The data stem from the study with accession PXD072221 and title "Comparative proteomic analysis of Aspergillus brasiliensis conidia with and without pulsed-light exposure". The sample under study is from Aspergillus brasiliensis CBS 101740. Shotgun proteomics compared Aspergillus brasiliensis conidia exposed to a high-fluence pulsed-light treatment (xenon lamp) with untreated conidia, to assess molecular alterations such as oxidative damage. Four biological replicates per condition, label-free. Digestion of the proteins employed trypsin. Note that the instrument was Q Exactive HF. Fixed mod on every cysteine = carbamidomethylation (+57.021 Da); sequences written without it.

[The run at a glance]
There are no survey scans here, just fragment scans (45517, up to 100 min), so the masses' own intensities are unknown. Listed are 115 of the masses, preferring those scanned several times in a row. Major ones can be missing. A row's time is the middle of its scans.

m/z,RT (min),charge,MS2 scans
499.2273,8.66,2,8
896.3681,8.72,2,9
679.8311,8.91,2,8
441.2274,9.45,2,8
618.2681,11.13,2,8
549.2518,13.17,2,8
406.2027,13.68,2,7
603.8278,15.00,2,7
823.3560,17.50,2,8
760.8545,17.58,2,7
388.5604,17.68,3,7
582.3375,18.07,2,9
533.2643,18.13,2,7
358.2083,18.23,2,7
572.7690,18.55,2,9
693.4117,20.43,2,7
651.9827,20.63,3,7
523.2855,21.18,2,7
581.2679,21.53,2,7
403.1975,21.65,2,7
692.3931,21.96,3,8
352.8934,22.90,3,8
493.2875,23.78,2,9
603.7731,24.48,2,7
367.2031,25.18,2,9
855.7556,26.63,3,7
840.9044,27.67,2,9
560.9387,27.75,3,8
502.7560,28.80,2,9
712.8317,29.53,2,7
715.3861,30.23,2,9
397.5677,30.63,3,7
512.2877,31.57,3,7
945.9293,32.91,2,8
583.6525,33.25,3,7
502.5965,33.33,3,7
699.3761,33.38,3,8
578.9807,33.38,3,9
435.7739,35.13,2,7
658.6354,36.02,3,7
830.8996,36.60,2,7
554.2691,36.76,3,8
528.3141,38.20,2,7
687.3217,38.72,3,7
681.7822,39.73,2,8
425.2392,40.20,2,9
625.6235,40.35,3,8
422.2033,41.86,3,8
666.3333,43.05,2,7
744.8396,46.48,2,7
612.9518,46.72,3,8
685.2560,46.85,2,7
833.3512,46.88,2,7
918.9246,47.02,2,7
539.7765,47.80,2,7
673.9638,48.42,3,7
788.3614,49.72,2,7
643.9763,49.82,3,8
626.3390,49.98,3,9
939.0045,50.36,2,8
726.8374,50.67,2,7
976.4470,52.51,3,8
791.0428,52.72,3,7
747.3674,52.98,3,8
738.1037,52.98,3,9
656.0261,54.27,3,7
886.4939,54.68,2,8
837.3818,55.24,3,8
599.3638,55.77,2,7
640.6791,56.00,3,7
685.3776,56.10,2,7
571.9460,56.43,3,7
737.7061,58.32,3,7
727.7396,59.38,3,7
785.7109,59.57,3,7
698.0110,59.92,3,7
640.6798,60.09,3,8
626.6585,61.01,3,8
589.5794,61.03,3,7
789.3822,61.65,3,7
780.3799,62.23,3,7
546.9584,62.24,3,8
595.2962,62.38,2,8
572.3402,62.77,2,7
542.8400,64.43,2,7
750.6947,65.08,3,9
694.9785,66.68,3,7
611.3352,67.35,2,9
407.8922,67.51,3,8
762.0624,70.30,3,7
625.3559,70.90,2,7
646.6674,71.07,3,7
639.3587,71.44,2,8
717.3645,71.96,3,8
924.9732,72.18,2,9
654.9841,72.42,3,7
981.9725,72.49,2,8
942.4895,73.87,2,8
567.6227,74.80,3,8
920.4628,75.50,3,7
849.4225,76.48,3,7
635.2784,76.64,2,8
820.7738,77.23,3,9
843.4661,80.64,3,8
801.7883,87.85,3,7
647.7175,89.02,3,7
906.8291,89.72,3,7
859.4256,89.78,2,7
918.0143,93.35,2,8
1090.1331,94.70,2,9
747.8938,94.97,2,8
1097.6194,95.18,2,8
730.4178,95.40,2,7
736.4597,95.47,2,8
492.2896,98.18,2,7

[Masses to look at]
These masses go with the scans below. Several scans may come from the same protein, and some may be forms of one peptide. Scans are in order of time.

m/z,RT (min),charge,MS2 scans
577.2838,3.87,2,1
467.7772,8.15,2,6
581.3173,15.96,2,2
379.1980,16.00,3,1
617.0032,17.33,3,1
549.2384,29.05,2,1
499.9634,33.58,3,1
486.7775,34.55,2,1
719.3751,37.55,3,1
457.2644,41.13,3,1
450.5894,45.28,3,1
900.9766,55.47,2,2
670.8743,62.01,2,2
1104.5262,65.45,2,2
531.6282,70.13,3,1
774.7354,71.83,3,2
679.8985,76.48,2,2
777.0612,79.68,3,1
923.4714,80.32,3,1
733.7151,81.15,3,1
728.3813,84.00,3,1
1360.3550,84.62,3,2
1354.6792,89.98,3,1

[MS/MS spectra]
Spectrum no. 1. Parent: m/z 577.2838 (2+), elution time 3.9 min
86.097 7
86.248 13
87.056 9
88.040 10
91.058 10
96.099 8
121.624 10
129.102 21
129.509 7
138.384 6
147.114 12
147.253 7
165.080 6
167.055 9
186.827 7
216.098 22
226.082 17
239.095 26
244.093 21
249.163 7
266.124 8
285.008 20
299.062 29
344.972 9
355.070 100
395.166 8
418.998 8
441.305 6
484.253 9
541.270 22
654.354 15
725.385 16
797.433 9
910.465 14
Likeliest peptide: NENAAIGAHEK (prob. 99%)
Protein: Sphingolipid long chain base-responsive protein LSP1 (ASPBRDRAFT_25232, A0A1L9V0Y8)
Marked peaks:
86.097 7 immonium L/I
86.248 13 ?
87.056 9 a1
88.040 10 ?
91.058 10 ?
96.099 8 ?
121.624 10 ?
129.102 21 y1-H2O
129.509 7 ?
138.384 6 ?
147.114 12 y1
147.253 7 ?
165.080 6 ?
167.055 9 ?
186.827 7 ?
216.098 22 a2
226.082 17 b2-H2O
239.095 26 ?
244.093 21 b2
249.163 7 ?
266.124 8 internal GAH
285.008 20 ?
299.062 29 ?
344.972 9 ?
355.070 100 ?
395.166 8 internal GAHE
418.998 8 ?
441.305 6 ?
484.253 9 y4
541.270 22 y5
654.354 15 y6
725.385 16 y7
797.433 9 ?
910.465 14 y9

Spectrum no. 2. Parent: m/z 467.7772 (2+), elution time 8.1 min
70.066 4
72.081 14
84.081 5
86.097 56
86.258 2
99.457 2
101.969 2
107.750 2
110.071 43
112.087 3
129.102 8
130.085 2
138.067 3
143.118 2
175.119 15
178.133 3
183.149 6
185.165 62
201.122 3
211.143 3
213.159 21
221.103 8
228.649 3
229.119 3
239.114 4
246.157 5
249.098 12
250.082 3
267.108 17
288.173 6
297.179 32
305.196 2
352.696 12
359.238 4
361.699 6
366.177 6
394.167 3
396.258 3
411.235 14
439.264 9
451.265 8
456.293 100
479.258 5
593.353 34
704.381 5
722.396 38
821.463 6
Likeliest peptide: no peptide assigned

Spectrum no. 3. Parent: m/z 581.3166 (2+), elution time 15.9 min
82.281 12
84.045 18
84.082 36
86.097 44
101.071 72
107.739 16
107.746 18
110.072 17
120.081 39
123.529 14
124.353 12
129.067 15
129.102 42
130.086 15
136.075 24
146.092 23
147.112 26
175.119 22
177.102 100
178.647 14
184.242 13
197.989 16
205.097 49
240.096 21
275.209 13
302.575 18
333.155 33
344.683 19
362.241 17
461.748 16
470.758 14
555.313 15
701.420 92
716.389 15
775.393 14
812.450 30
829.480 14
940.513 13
Likeliest peptide: GFQQPELSKK (prob. 99%)
Protein: Sphingolipid long chain base-responsive protein LSP1 (ASPBRDRAFT_25232, A0A1L9V0Y8)
Marked peaks:
82.281 12 ?
84.045 18 immonium E-H2O
84.082 36 immonium K-NH3
86.097 44 immonium L/I
101.071 72 immonium Q
107.739 16 ?
107.746 18 ?
110.072 17 ?
120.081 39 immonium F
123.529 14 ?
124.353 12 ?
129.067 15 ?
129.102 42 y1-H2O
130.086 15 y1-NH3
136.075 24 ?
146.092 23 ?
147.112 26 y1
175.119 22 ?
177.102 100 a2
178.647 14 ?
184.242 13 ?
197.989 16 ?
205.097 49 b2
240.096 21 ?
275.209 13 y2
302.575 18 ?
333.155 33 b3
344.683 19 ?
362.241 17 y3
461.748 16 ?
470.758 14 y8-NH3++
555.313 15 internal PELSK
701.420 92 y6
716.389 15 ?
775.393 14 ?
812.450 30 y7-NH3
829.480 14 y7
940.513 13 y8-NH3

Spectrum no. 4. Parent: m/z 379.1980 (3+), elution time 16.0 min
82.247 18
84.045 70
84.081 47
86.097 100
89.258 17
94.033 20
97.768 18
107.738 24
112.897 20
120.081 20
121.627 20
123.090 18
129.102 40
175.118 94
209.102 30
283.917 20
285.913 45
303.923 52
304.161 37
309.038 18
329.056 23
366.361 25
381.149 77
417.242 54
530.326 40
Likeliest peptide: AHGDPQLLER (prob. 90%)
Protein: Clp R domain-containing protein (ASPBRDRAFT_442369, A0A1L9URA5)
Marked peaks:
82.247 18 ?
84.045 70 immonium E-H2O
84.081 47 ?
86.097 100 immonium L/I
89.258 17 ?
94.033 20 ?
97.768 18 ?
107.738 24 ?
112.897 20 ?
120.081 20 ?
121.627 20 ?
123.090 18 ?
129.102 40 ?
175.118 94 y1
209.102 30 b2
283.917 20 ?
285.913 45 ?
303.923 52 ?
304.161 37 y2
309.038 18 ?
329.056 23 ?
366.361 25 ?
381.149 77 b4
417.242 54 y3
530.326 40 y4

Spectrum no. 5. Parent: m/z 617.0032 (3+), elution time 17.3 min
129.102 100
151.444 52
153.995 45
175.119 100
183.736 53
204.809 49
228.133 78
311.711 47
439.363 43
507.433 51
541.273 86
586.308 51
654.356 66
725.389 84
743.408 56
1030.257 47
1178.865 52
Compared with scan 1, this peptide measures about 695.43 Da heavier. Recurring here: that scan's y5, y6 and y7.
Likeliest peptide: LNQVIKNENAAIGAHEK (prob. 90%)
Protein: Sphingolipid long chain base-responsive protein LSP1 (ASPBRDRAFT_25232, A0A1L9V0Y8)
Marked peaks:
129.102 100 y1-H2O
151.444 52 ?
153.995 45 ?
175.119 100 ?
183.736 53 ?
204.809 49 ?
228.133 78 b2
311.711 47 ?
439.363 43 ?
507.433 51 ?
541.273 86 y5
586.308 51 ?
654.356 66 y6
725.389 84 y7
743.408 56 ?
1030.257 47 ?
1178.865 52 ?

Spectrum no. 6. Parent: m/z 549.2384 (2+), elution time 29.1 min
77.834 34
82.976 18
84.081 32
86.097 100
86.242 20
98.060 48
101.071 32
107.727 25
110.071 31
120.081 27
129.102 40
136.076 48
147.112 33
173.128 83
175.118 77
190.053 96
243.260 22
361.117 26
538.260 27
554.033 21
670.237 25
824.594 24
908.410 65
Likeliest peptide: [+42.0106]-M[+15.9949]NGAQFTDR (prob. 55%)
Protein: Clp R domain-containing protein (ASPBRDRAFT_442369, A0A1L9URA5), if the peptide is right
Marked peaks:
77.834 34 ?
82.976 18 ?
84.081 32 ?
86.097 100 ?
86.242 20 ?
98.060 48 ?
101.071 32 immonium Q
107.727 25 ?
110.071 31 ?
120.081 27 immonium F
129.102 40 ?
136.076 48 ?
147.112 33 ?
173.128 83 ?
175.118 77 y1
190.053 96 b1
243.260 22 ?
361.117 26 b3
538.260 27 y4
554.033 21 ?
670.237 25 ?
824.594 24 ?
908.410 65 y8

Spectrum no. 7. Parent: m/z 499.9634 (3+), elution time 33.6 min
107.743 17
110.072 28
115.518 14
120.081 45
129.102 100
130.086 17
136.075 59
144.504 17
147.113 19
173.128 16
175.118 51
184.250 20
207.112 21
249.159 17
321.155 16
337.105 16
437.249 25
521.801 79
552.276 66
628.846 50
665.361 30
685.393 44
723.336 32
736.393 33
Likeliest peptide: KIVDLRLEEVQR (prob. 90%)
Protein: Clp R domain-containing protein (ASPBRDRAFT_442369, A0A1L9URA5)
Marked peaks:
107.743 17 ?
110.072 28 ?
115.518 14 ?
120.081 45 ?
129.102 100 ?
130.086 17 ?
136.075 59 ?
144.504 17 ?
147.113 19 ?
173.128 16 ?
175.118 51 y1
184.250 20 ?
207.112 21 ?
249.159 17 ?
321.155 16 ?
337.105 16 ?
437.249 25 ?
521.801 79 y8++
552.276 66 ?
628.846 50 y10++
665.361 30 ?
685.393 44 y11++
723.336 32 ?
736.393 33 ?

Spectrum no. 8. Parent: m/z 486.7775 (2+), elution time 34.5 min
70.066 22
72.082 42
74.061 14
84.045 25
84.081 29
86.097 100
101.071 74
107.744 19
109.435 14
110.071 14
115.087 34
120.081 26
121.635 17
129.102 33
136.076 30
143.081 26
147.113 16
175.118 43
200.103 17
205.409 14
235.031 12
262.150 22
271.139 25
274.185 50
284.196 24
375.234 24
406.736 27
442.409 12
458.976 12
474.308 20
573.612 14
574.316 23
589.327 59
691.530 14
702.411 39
Likeliest peptide: AAQIDVLSR (prob. 99%)
Protein: FAD/NAD(P)-binding domain-containing protein (ASPBRDRAFT_122078, A0A1L9UNU0)
Marked peaks:
70.066 22 ?
72.082 42 immonium V
74.061 14 ?
84.045 25 immonium Q-NH3
84.081 29 ?
86.097 100 immonium L/I
101.071 74 immonium Q
107.744 19 ?
109.435 14 ?
110.071 14 ?
115.087 34 a2
120.081 26 ?
121.635 17 ?
129.102 33 ?
136.076 30 ?
143.081 26 b2
147.113 16 ?
175.118 43 y1
200.103 17 internal AQ
205.409 14 ?
235.031 12 ?
262.150 22 y2
271.139 25 b3
274.185 50 ?
284.196 24 ?
375.234 24 y3
406.736 27 y7-H2O++
442.409 12 ?
458.976 12 ?
474.308 20 ?
573.612 14 ?
574.316 23 ?
589.327 59 y5
691.530 14 ?
702.411 39 y6

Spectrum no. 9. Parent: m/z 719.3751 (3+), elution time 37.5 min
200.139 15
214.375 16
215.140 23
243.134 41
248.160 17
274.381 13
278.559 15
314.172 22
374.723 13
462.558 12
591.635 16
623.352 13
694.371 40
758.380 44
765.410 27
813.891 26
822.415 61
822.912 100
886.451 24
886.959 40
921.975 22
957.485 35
Likeliest peptide: LEAAKQE[+14.0157]AANVAEELRPM[+15.9949]R (prob. 10%) / LEAAKQEAANVAEE[+14.0157]LRPM[+15.9949]R (prob. 10%) / LEAAKQEAANVAE[+14.0157]ELRPM[+15.9949]R (prob. 10%) / LEAAKQEAANVAEELR[+14.0157]PM[+15.9949]R (prob. 5%)
Protein: Clp R domain-containing protein (ASPBRDRAFT_442369, A0A1L9URA5), if the peptide is right
Marked peaks, taking the likeliest candidate:
200.139 15 internal AK
214.375 16 ?
215.140 23 a2
243.134 41 b2
248.160 17 ?
274.381 13 ?
278.559 15 ?
314.172 22 b3
374.723 13 ?
462.558 12 ?
591.635 16 ?
623.352 13 b6-H2O
694.371 40 ?
758.380 44 y13++
765.410 27 ?
813.891 26 y14-NH3++
822.415 61 y14++
822.912 100 y14++ iso1
886.451 24 y15++
886.959 40 y15++ iso1
921.975 22 y16++
957.485 35 y17++

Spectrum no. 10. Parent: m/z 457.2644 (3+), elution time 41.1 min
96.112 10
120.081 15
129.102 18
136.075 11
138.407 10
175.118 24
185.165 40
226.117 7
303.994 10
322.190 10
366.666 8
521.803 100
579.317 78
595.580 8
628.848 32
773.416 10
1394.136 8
Relative to scan 7, this peptide measures about 128.10 Da lighter. Shared peaks include scan 7's y1, y8++ and y10++.
Likeliest peptide: IVDLRLEEVQR (prob. 99%)
Protein: Clp R domain-containing protein (ASPBRDRAFT_442369, A0A1L9URA5)
Marked peaks:
96.112 10 ?
120.081 15 ?
129.102 18 ?
136.075 11 ?
138.407 10 ?
175.118 24 y1
185.165 40 a2
226.117 7 ?
303.994 10 ?
322.190 10 ?
366.666 8 ?
521.803 100 y8++
579.317 78 y9++
595.580 8 ?
628.848 32 y10++
773.416 10 y6
1394.136 8 ?

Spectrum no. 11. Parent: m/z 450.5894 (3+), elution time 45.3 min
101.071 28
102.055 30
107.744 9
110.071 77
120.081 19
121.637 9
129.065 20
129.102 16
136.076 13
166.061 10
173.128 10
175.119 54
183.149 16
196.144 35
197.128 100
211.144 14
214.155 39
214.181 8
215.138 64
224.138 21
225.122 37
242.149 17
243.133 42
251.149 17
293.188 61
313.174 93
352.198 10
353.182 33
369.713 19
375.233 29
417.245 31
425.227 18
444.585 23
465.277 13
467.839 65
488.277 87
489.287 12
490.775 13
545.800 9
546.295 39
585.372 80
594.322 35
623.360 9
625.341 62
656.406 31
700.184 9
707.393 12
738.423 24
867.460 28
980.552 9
Likeliest peptide: QLQIEIHALER (prob. 99%)
Protein: Clp R domain-containing protein (ASPBRDRAFT_442369, A0A1L9URA5)
Marked peaks:
101.071 28 a1
102.055 30 immonium E
107.744 9 ?
110.071 77 immonium H
120.081 19 ?
121.637 9 ?
129.065 20 ?
129.102 16 ?
136.076 13 ?
166.061 10 ?
173.128 10 ?
175.119 54 y1
183.149 16 ?
196.144 35 ?
197.128 100 ?
211.144 14 ?
214.155 39 a2
214.181 8 ?
215.138 64 internal IE-CO
224.138 21 b2-H2O
225.122 37 b2-NH3
242.149 17 b2
243.133 42 internal IE
251.149 17 internal IH
293.188 61 ?
313.174 93 y5++
352.198 10 b3-H2O
353.182 33 b3-NH3
369.713 19 y6++
375.233 29 ?
417.245 31 y3
425.227 18 y7-H2O++
444.585 23 precursor-H2O+++
465.277 13 b4-H2O
467.839 65 ?
488.277 87 y4
489.287 12 ?
490.775 13 y8++
545.800 9 y9-H2O++
546.295 39 y9-NH3++
585.372 80 ?
594.322 35 b5-H2O
623.360 9 ?
625.341 62 y5
656.406 31 ?
700.184 9 ?
707.393 12 ?
738.423 24 y6
867.460 28 y7
980.552 9 y8

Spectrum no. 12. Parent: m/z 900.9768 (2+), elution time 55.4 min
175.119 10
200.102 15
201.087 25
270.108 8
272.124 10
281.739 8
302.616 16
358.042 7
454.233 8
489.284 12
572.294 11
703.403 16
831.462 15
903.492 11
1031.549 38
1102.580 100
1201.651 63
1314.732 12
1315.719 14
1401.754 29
Likeliest peptide: AEAQSLVAEAQLTNVTR (prob. 99%)
Protein: Sphingolipid long chain base-responsive protein LSP1 (ASPBRDRAFT_25232, A0A1L9V0Y8)
Marked peaks:
175.119 10 y1
200.102 15 internal AQ
201.087 25 b2
270.108 8 ?
272.124 10 b3
281.739 8 ?
302.616 16 ?
358.042 7 ?
454.233 8 ?
489.284 12 y4
572.294 11 ?
703.403 16 y6
831.462 15 y7
903.492 11 ?
1031.549 38 y9
1102.580 100 y10
1201.651 63 y11
1314.732 12 y12
1315.719 14 ?
1401.754 29 y13

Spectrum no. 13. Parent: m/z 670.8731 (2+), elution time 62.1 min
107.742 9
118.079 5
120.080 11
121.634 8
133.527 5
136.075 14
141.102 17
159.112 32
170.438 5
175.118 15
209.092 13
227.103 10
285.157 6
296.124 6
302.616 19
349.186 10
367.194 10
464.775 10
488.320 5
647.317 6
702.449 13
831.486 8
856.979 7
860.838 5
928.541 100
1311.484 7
Likeliest peptide: EPSVPETISILR (prob. 99%)
Protein: Clp R domain-containing protein (ASPBRDRAFT_442369, A0A1L9URA5)
Marked peaks:
107.742 9 ?
118.079 5 ?
120.080 11 ?
121.634 8 ?
133.527 5 ?
136.075 14 ?
141.102 17 ?
159.112 32 ?
170.438 5 ?
175.118 15 y1
209.092 13 b2-H2O
227.103 10 b2
285.157 6 ?
296.124 6 b3-H2O
302.616 19 ?
349.186 10 ?
367.194 10 ?
464.775 10 y8++
488.320 5 y4
647.317 6 ?
702.449 13 y6
831.486 8 y7
856.979 7 ?
860.838 5 ?
928.541 100 y8
1311.484 7 ?

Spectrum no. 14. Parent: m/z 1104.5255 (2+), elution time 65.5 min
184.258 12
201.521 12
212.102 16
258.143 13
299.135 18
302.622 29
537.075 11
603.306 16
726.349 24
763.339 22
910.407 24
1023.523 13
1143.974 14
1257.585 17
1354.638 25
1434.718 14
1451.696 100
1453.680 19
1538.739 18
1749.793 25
Likeliest peptide: SGLSNPNSPPSFLFCGPSGTGK (prob. 90%)
Protein: Clp R domain-containing protein (ASPBRDRAFT_442369, A0A1L9URA5)
Marked peaks:
184.258 12 ?
201.521 12 ?
212.102 16 internal NP
258.143 13 b3
299.135 18 internal SNP
302.622 29 ?
537.075 11 ?
603.306 16 y7
726.349 24 y14++
763.339 22 y8
910.407 24 y9
1023.523 13 ?
1143.974 14 ?
1257.585 17 y12
1354.638 25 y13
1434.718 14 ?
1451.696 100 y14
1453.680 19 ?
1538.739 18 y15
1749.793 25 y17

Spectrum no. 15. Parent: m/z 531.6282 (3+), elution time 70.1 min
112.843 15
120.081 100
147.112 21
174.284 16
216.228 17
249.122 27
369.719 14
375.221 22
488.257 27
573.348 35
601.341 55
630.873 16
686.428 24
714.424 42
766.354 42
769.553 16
Likeliest peptide: RPFSILLFDEVEK (prob. 99%)
Protein: Clp R domain-containing protein (ASPBRDRAFT_442369, A0A1L9URA5)
Marked peaks:
112.843 15 ?
120.081 100 immonium F
147.112 21 y1
174.284 16 ?
216.228 17 ?
249.122 27 ?
369.719 14 ?
375.221 22 y3
488.257 27 b4
573.348 35 a5
601.341 55 b5
630.873 16 ?
686.428 24 a6
714.424 42 b6
766.354 42 y6
769.553 16 ?

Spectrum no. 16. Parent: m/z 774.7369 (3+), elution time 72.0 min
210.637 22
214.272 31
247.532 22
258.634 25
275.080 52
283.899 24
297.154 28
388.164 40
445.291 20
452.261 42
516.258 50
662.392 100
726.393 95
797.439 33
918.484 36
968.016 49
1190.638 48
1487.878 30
Likeliest peptide: NCIVVMTSNLGAEFLARPTTK (prob. 60%)
Protein: Clp R domain-containing protein (ASPBRDRAFT_442369, A0A1L9URA5), if the peptide is right
Marked peaks:
210.637 22 ?
214.272 31 ?
247.532 22 ?
258.634 25 ?
275.080 52 b2
283.899 24 ?
297.154 28 ?
388.164 40 b3
445.291 20 ?
452.261 42 ?
516.258 50 ?
662.392 100 ?
726.393 95 ?
797.439 33 ?
918.484 36 y17++
968.016 49 y18++
1190.638 48 y11
1487.878 30 ?

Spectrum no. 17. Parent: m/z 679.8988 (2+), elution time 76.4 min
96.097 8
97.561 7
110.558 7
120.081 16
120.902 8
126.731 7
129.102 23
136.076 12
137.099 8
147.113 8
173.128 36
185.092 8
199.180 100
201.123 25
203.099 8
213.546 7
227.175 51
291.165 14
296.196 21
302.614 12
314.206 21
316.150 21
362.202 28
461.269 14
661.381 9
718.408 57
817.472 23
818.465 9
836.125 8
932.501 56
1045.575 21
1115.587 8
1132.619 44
Likeliest peptide: LLSLDVGSLVAGSK (prob. 99%)
Protein: Clp R domain-containing protein (ASPBRDRAFT_442369, A0A1L9URA5)
Marked peaks:
96.097 8 ?
97.561 7 ?
110.558 7 ?
120.081 16 ?
120.902 8 ?
126.731 7 ?
129.102 23 y1-H2O
136.076 12 ?
137.099 8 ?
147.113 8 y1
173.128 36 internal LS-CO
185.092 8 ?
199.180 100 a2
201.123 25 internal LS
203.099 8 ?
213.546 7 ?
227.175 51 b2
291.165 14 y3
296.196 21 b3-H2O
302.614 12 ?
314.206 21 b3
316.150 21 internal SLD
362.202 28 y4
461.269 14 y5
661.381 9 y7
718.408 57 y8
817.472 23 y9
818.465 9 ?
836.125 8 ?
932.501 56 y10
1045.575 21 y11
1115.587 8 y12-NH3
1132.619 44 y12

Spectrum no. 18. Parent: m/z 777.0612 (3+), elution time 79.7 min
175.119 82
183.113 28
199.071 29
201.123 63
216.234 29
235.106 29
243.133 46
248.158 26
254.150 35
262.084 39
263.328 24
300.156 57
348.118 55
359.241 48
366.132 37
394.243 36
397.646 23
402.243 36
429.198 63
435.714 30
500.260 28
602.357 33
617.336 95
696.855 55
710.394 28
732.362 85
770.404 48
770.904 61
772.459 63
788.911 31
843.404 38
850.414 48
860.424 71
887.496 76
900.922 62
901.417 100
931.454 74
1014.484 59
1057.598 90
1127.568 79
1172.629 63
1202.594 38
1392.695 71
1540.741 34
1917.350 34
Likeliest peptide: DSYVAIDHLILSAAQDSQVQR (prob. 99%)
Protein: Clp R domain-containing protein (ASPBRDRAFT_442369, A0A1L9URA5)
Marked peaks:
175.119 82 y1
183.113 28 ?
199.071 29 ?
201.123 63 ?
216.234 29 ?
235.106 29 ?
243.133 46 ?
248.158 26 ?
254.150 35 ?
262.084 39 ?
263.328 24 ?
300.156 57 ?
348.118 55 b3-H2O
359.241 48 ?
366.132 37 b3
394.243 36 ?
397.646 23 ?
402.243 36 y3
429.198 63 ?
435.714 30 ?
500.260 28 ?
602.357 33 ?
617.336 95 y5
696.855 55 ?
710.394 28 ?
732.362 85 y6
770.404 48 ?
770.904 61 ?
772.459 63 ?
788.911 31 ?
843.404 38 y7-NH3
850.414 48 ?
860.424 71 y7
887.496 76 ?
900.922 62 ?
901.417 100 b8
931.454 74 y8
1014.484 59 b9
1057.598 90 ?
1127.568 79 b10
1172.629 63 ?
1202.594 38 y11
1392.695 71 ?
1540.741 34 ?
1917.350 34 ?
Probably mixed in: ADIEVTCFGYDGIDAVKDALR (3+, m/z 776.71): b3 300.16, y3 359.24, b4 429.20, y5 602.36, y8 887.50, y10 1057.60, y11 1172.63

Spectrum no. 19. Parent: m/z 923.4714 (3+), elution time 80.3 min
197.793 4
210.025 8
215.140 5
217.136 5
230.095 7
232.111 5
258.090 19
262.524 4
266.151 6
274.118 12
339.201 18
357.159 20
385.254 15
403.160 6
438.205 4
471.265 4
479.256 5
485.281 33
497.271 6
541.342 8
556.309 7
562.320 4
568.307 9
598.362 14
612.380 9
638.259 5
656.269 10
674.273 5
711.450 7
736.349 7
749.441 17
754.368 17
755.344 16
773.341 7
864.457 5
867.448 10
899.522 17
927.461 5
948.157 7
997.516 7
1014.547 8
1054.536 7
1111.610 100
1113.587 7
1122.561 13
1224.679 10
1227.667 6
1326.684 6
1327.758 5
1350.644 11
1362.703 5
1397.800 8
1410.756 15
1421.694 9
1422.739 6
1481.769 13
Likeliest peptide: SWESTTVPIQSAAGELPDSTLLPAAAR (prob. 90%)
Protein: Sphingolipid long chain base-responsive protein LSP1 (ASPBRDRAFT_25232, A0A1L9V0Y8)
Marked peaks:
197.793 4 ?
210.025 8 ?
215.140 5 internal TL
217.136 5 ?
230.095 7 ?
232.111 5 ?
258.090 19 ?
262.524 4 ?
266.151 6 ?
274.118 12 b2
339.201 18 internal PIQ
357.159 20 ?
385.254 15 ?
403.160 6 b3
438.205 4 ?
471.265 4 ?
479.256 5 ?
485.281 33 y5
497.271 6 internal PIQSA
541.342 8 ?
556.309 7 y11++
562.320 4 ?
568.307 9 internal PIQSAA
598.362 14 y6
612.380 9 ?
638.259 5 ?
656.269 10 ?
674.273 5 b6-H2O
711.450 7 y7
736.349 7 ?
749.441 17 ?
754.368 17 ?
755.344 16 ?
773.341 7 b7-H2O
864.457 5 ?
867.448 10 ?
899.522 17 y9
927.461 5 ?
948.157 7 ?
997.516 7 y10-NH3
1014.547 8 y10
1054.536 7 ?
1111.610 100 y11
1113.587 7 ?
1122.561 13 ?
1224.679 10 y12
1227.667 6 ?
1326.684 6 ?
1327.758 5 ?
1350.644 11 ?
1362.703 5 ?
1397.800 8 ?
1410.756 15 y14
1421.694 9 ?
1422.739 6 ?
1481.769 13 y15

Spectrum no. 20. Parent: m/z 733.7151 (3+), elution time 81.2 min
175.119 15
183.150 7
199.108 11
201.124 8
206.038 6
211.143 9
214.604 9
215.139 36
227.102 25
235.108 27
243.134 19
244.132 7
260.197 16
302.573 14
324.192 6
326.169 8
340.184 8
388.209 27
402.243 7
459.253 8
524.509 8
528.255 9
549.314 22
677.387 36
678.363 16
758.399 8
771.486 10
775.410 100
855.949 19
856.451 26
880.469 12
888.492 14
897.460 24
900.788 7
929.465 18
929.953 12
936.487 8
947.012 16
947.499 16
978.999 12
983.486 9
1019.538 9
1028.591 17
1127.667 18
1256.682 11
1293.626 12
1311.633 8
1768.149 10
Likeliest peptide: ELVM[+15.9949]GALRDYFLPEFLNR (prob. 99%)
Protein: Clp R domain-containing protein (ASPBRDRAFT_442369, A0A1L9URA5)
Marked peaks:
175.119 15 y1
183.150 7 internal LP-CO
199.108 11 internal PE-CO
201.124 8 ?
206.038 6 ?
211.143 9 internal LP
214.604 9 ?
215.139 36 a2
227.102 25 internal PE
235.108 27 ?
243.134 19 b2
244.132 7 ?
260.197 16 ?
302.573 14 ?
324.192 6 b3-H2O
326.169 8 ?
340.184 8 internal LPE
388.209 27 y6++
402.243 7 y3
459.253 8 ?
524.509 8 ?
528.255 9 b5-H2O
549.314 22 y4
677.387 36 ?
678.363 16 y5
758.399 8 ?
771.486 10 ?
775.410 100 y6
855.949 19 y14++
856.451 26 y14++ iso1
880.469 12 ?
888.492 14 y7
897.460 24 ?
900.788 7 ?
929.465 18 y15++
929.953 12 ?
936.487 8 ?
947.012 16 ?
947.499 16 ?
978.999 12 y16++
983.486 9 b9-H2O
1019.538 9 ?
1028.591 17 ?
1127.667 18 ?
1256.682 11 ?
1293.626 12 b11-H2O
1311.633 8 b11
1768.149 10 ?

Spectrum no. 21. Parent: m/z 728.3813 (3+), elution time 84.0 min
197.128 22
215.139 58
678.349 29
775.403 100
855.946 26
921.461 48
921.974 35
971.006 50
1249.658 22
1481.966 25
Compared with scan 20, this peptide measures about 16.00 Da lighter. Recurring here: that scan's y5, y6 and y14++. Shifted by that mass, divided by the ion's charge: that scan's y15++ to 921.46, y16++ to 971.01.
Likeliest peptide: ELVMGALRDYFLPEFLNR (prob. 90%)
Protein: Clp R domain-containing protein (ASPBRDRAFT_442369, A0A1L9URA5)
Marked peaks:
197.128 22 ?
215.139 58 a2
678.349 29 y5
775.403 100 y6
855.946 26 y14++
921.461 48 y15++
921.974 35 ?
971.006 50 y16++
1249.658 22 ?
1481.966 25 ?

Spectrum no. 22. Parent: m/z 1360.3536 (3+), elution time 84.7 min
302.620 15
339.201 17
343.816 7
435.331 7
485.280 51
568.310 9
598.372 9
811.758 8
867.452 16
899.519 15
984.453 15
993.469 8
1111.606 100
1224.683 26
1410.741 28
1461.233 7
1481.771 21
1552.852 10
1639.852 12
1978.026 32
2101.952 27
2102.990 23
Compared with scan 19, the neutral mass is about 1310.65 Da heavier. Shared peaks include scan 19's y5, y6, y9, y11, y12, y14 and y15.
Likeliest peptide: QILEEAENDLRSWESTTVPIQSAAGELPDSTLLPAAAR (prob. 90%)
Protein: Sphingolipid long chain base-responsive protein LSP1 (ASPBRDRAFT_25232, A0A1L9V0Y8)
Marked peaks:
302.620 15 ?
339.201 17 internal PIQ
343.816 7 ?
435.331 7 ?
485.280 51 y5
568.310 9 ?
598.372 9 y6
811.758 8 ?
867.452 16 ?
899.519 15 y9
984.453 15 ?
993.469 8 b17-NH3++
1111.606 100 y11
1224.683 26 y12
1410.741 28 y14
1461.233 7 ?
1481.771 21 y15
1552.852 10 y16
1639.852 12 y17
1978.026 32 y20
2101.952 27 b18
2102.990 23 ?

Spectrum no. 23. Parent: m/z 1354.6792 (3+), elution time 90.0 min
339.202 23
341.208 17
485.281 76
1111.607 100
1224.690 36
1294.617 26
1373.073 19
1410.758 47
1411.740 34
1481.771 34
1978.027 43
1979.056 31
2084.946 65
Against scan 22, this peptide measures about 17.02 Da lighter. The peaks in common include that scan's y5, y11, y12, y14, y15 and y20. Shifted by that mass: scan 22's b18 to 2084.95.
Likeliest peptide: [-17.0265]-QILEEAENDLRSWESTTVPIQSAAGELPDSTLLPAAAR (prob. 60%)
Protein: Sphingolipid long chain base-responsive protein LSP1 (ASPBRDRAFT_25232, A0A1L9V0Y8), if the peptide is right
Marked peaks:
339.202 23 internal PIQ
341.208 17 ?
485.281 76 y5
1111.607 100 y11
1224.690 36 y12
1294.617 26 b11
1373.073 19 ?
1410.758 47 y14
1411.740 34 ?
1481.771 34 y15
1978.027 43 y20
1979.056 31 ?
2084.946 65 b18

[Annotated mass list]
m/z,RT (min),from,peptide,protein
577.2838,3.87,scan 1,NENAAIGAHEK,Sphingolipid long chain base-responsive protein LSP1 (A0A1L9V0Y8)
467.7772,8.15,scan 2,no label,-
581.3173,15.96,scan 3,GFQQPELSKK,Sphingolipid long chain base-responsive protein LSP1 (A0A1L9V0Y8)
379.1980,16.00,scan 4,AHGDPQLLER,Clp R domain-containing protein (A0A1L9URA5)
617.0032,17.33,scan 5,LNQVIKNENAAIGAHEK,Sphingolipid long chain base-responsive protein LSP1 (A0A1L9V0Y8)
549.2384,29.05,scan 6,[+42.0106]-M[+15.9949]NGAQFTDR (uncertain),"Clp R domain-containing protein (A0A1L9URA5), if the peptide is right"
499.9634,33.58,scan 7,KIVDLRLEEVQR,Clp R domain-containing protein (A0A1L9URA5)
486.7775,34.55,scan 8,AAQIDVLSR,FAD/NAD(P)-binding domain-containing protein (A0A1L9UNU0)
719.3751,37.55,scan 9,LEAAKQE[+14.0157]AANVAEELRPM[+15.9949]R (only a guess),"Clp R domain-containing protein (A0A1L9URA5), if the peptide is right"
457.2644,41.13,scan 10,IVDLRLEEVQR,Clp R domain-containing protein (A0A1L9URA5)
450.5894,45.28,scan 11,QLQIEIHALER,Clp R domain-containing protein (A0A1L9URA5)
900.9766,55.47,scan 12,AEAQSLVAEAQLTNVTR,Sphingolipid long chain base-responsive protein LSP1 (A0A1L9V0Y8)
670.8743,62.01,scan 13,EPSVPETISILR,Clp R domain-containing protein (A0A1L9URA5)
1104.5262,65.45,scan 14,SGLSNPNSPPSFLFCGPSGTGK,Clp R domain-containing protein (A0A1L9URA5)
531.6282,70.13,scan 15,RPFSILLFDEVEK,Clp R domain-containing protein (A0A1L9URA5)
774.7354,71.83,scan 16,NCIVVMTSNLGAEFLARPTTK (uncertain),"Clp R domain-containing protein (A0A1L9URA5), if the peptide is right"
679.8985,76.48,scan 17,LLSLDVGSLVAGSK,Clp R domain-containing protein (A0A1L9URA5)
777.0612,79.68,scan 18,DSYVAIDHLILSAAQDSQVQR,Clp R domain-containing protein (A0A1L9URA5)
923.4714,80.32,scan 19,SWESTTVPIQSAAGELPDSTLLPAAAR,Sphingolipid long chain base-responsive protein LSP1 (A0A1L9V0Y8)
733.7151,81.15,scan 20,ELVM[+15.9949]GALRDYFLPEFLNR,Clp R domain-containing protein (A0A1L9URA5)
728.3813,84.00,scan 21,ELVMGALRDYFLPEFLNR,Clp R domain-containing protein (A0A1L9URA5)
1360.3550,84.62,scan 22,QILEEAENDLRSWESTTVPIQSAAGELPDSTLLPAAAR,Sphingolipid long chain base-responsive protein LSP1 (A0A1L9V0Y8)
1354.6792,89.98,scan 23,[-17.0265]-QILEEAENDLRSWESTTVPIQSAAGELPDSTLLPAAAR (uncertain),"Sphingolipid long chain base-responsive protein LSP1 (A0A1L9V0Y8), if the peptide is right"

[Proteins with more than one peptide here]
- Scans 1, 3, 5, 12, 19 and 22: 6 peptides of Sphingolipid long chain base-responsive protein LSP1 (ASPBRDRAFT_25232, A0A1L9V0Y8). These scans cover residues 401-427, 530-546 and 603-640 of its 898 residues. Scan 23 may belong here too.
- Scans 4, 7, 10, 11, 13, 14, 15, 17, 18, 20 and 21: 10 peptides of Clp R domain-containing protein (ASPBRDRAFT_442369, A0A1L9URA5). These scans cover residues 72-81, 122-142, 258-271, 362-373, 443-453, 623-644, 702-714, 774-791 and 808-819 of its 929 residues. Scans 6, 9 and 16 may belong here too.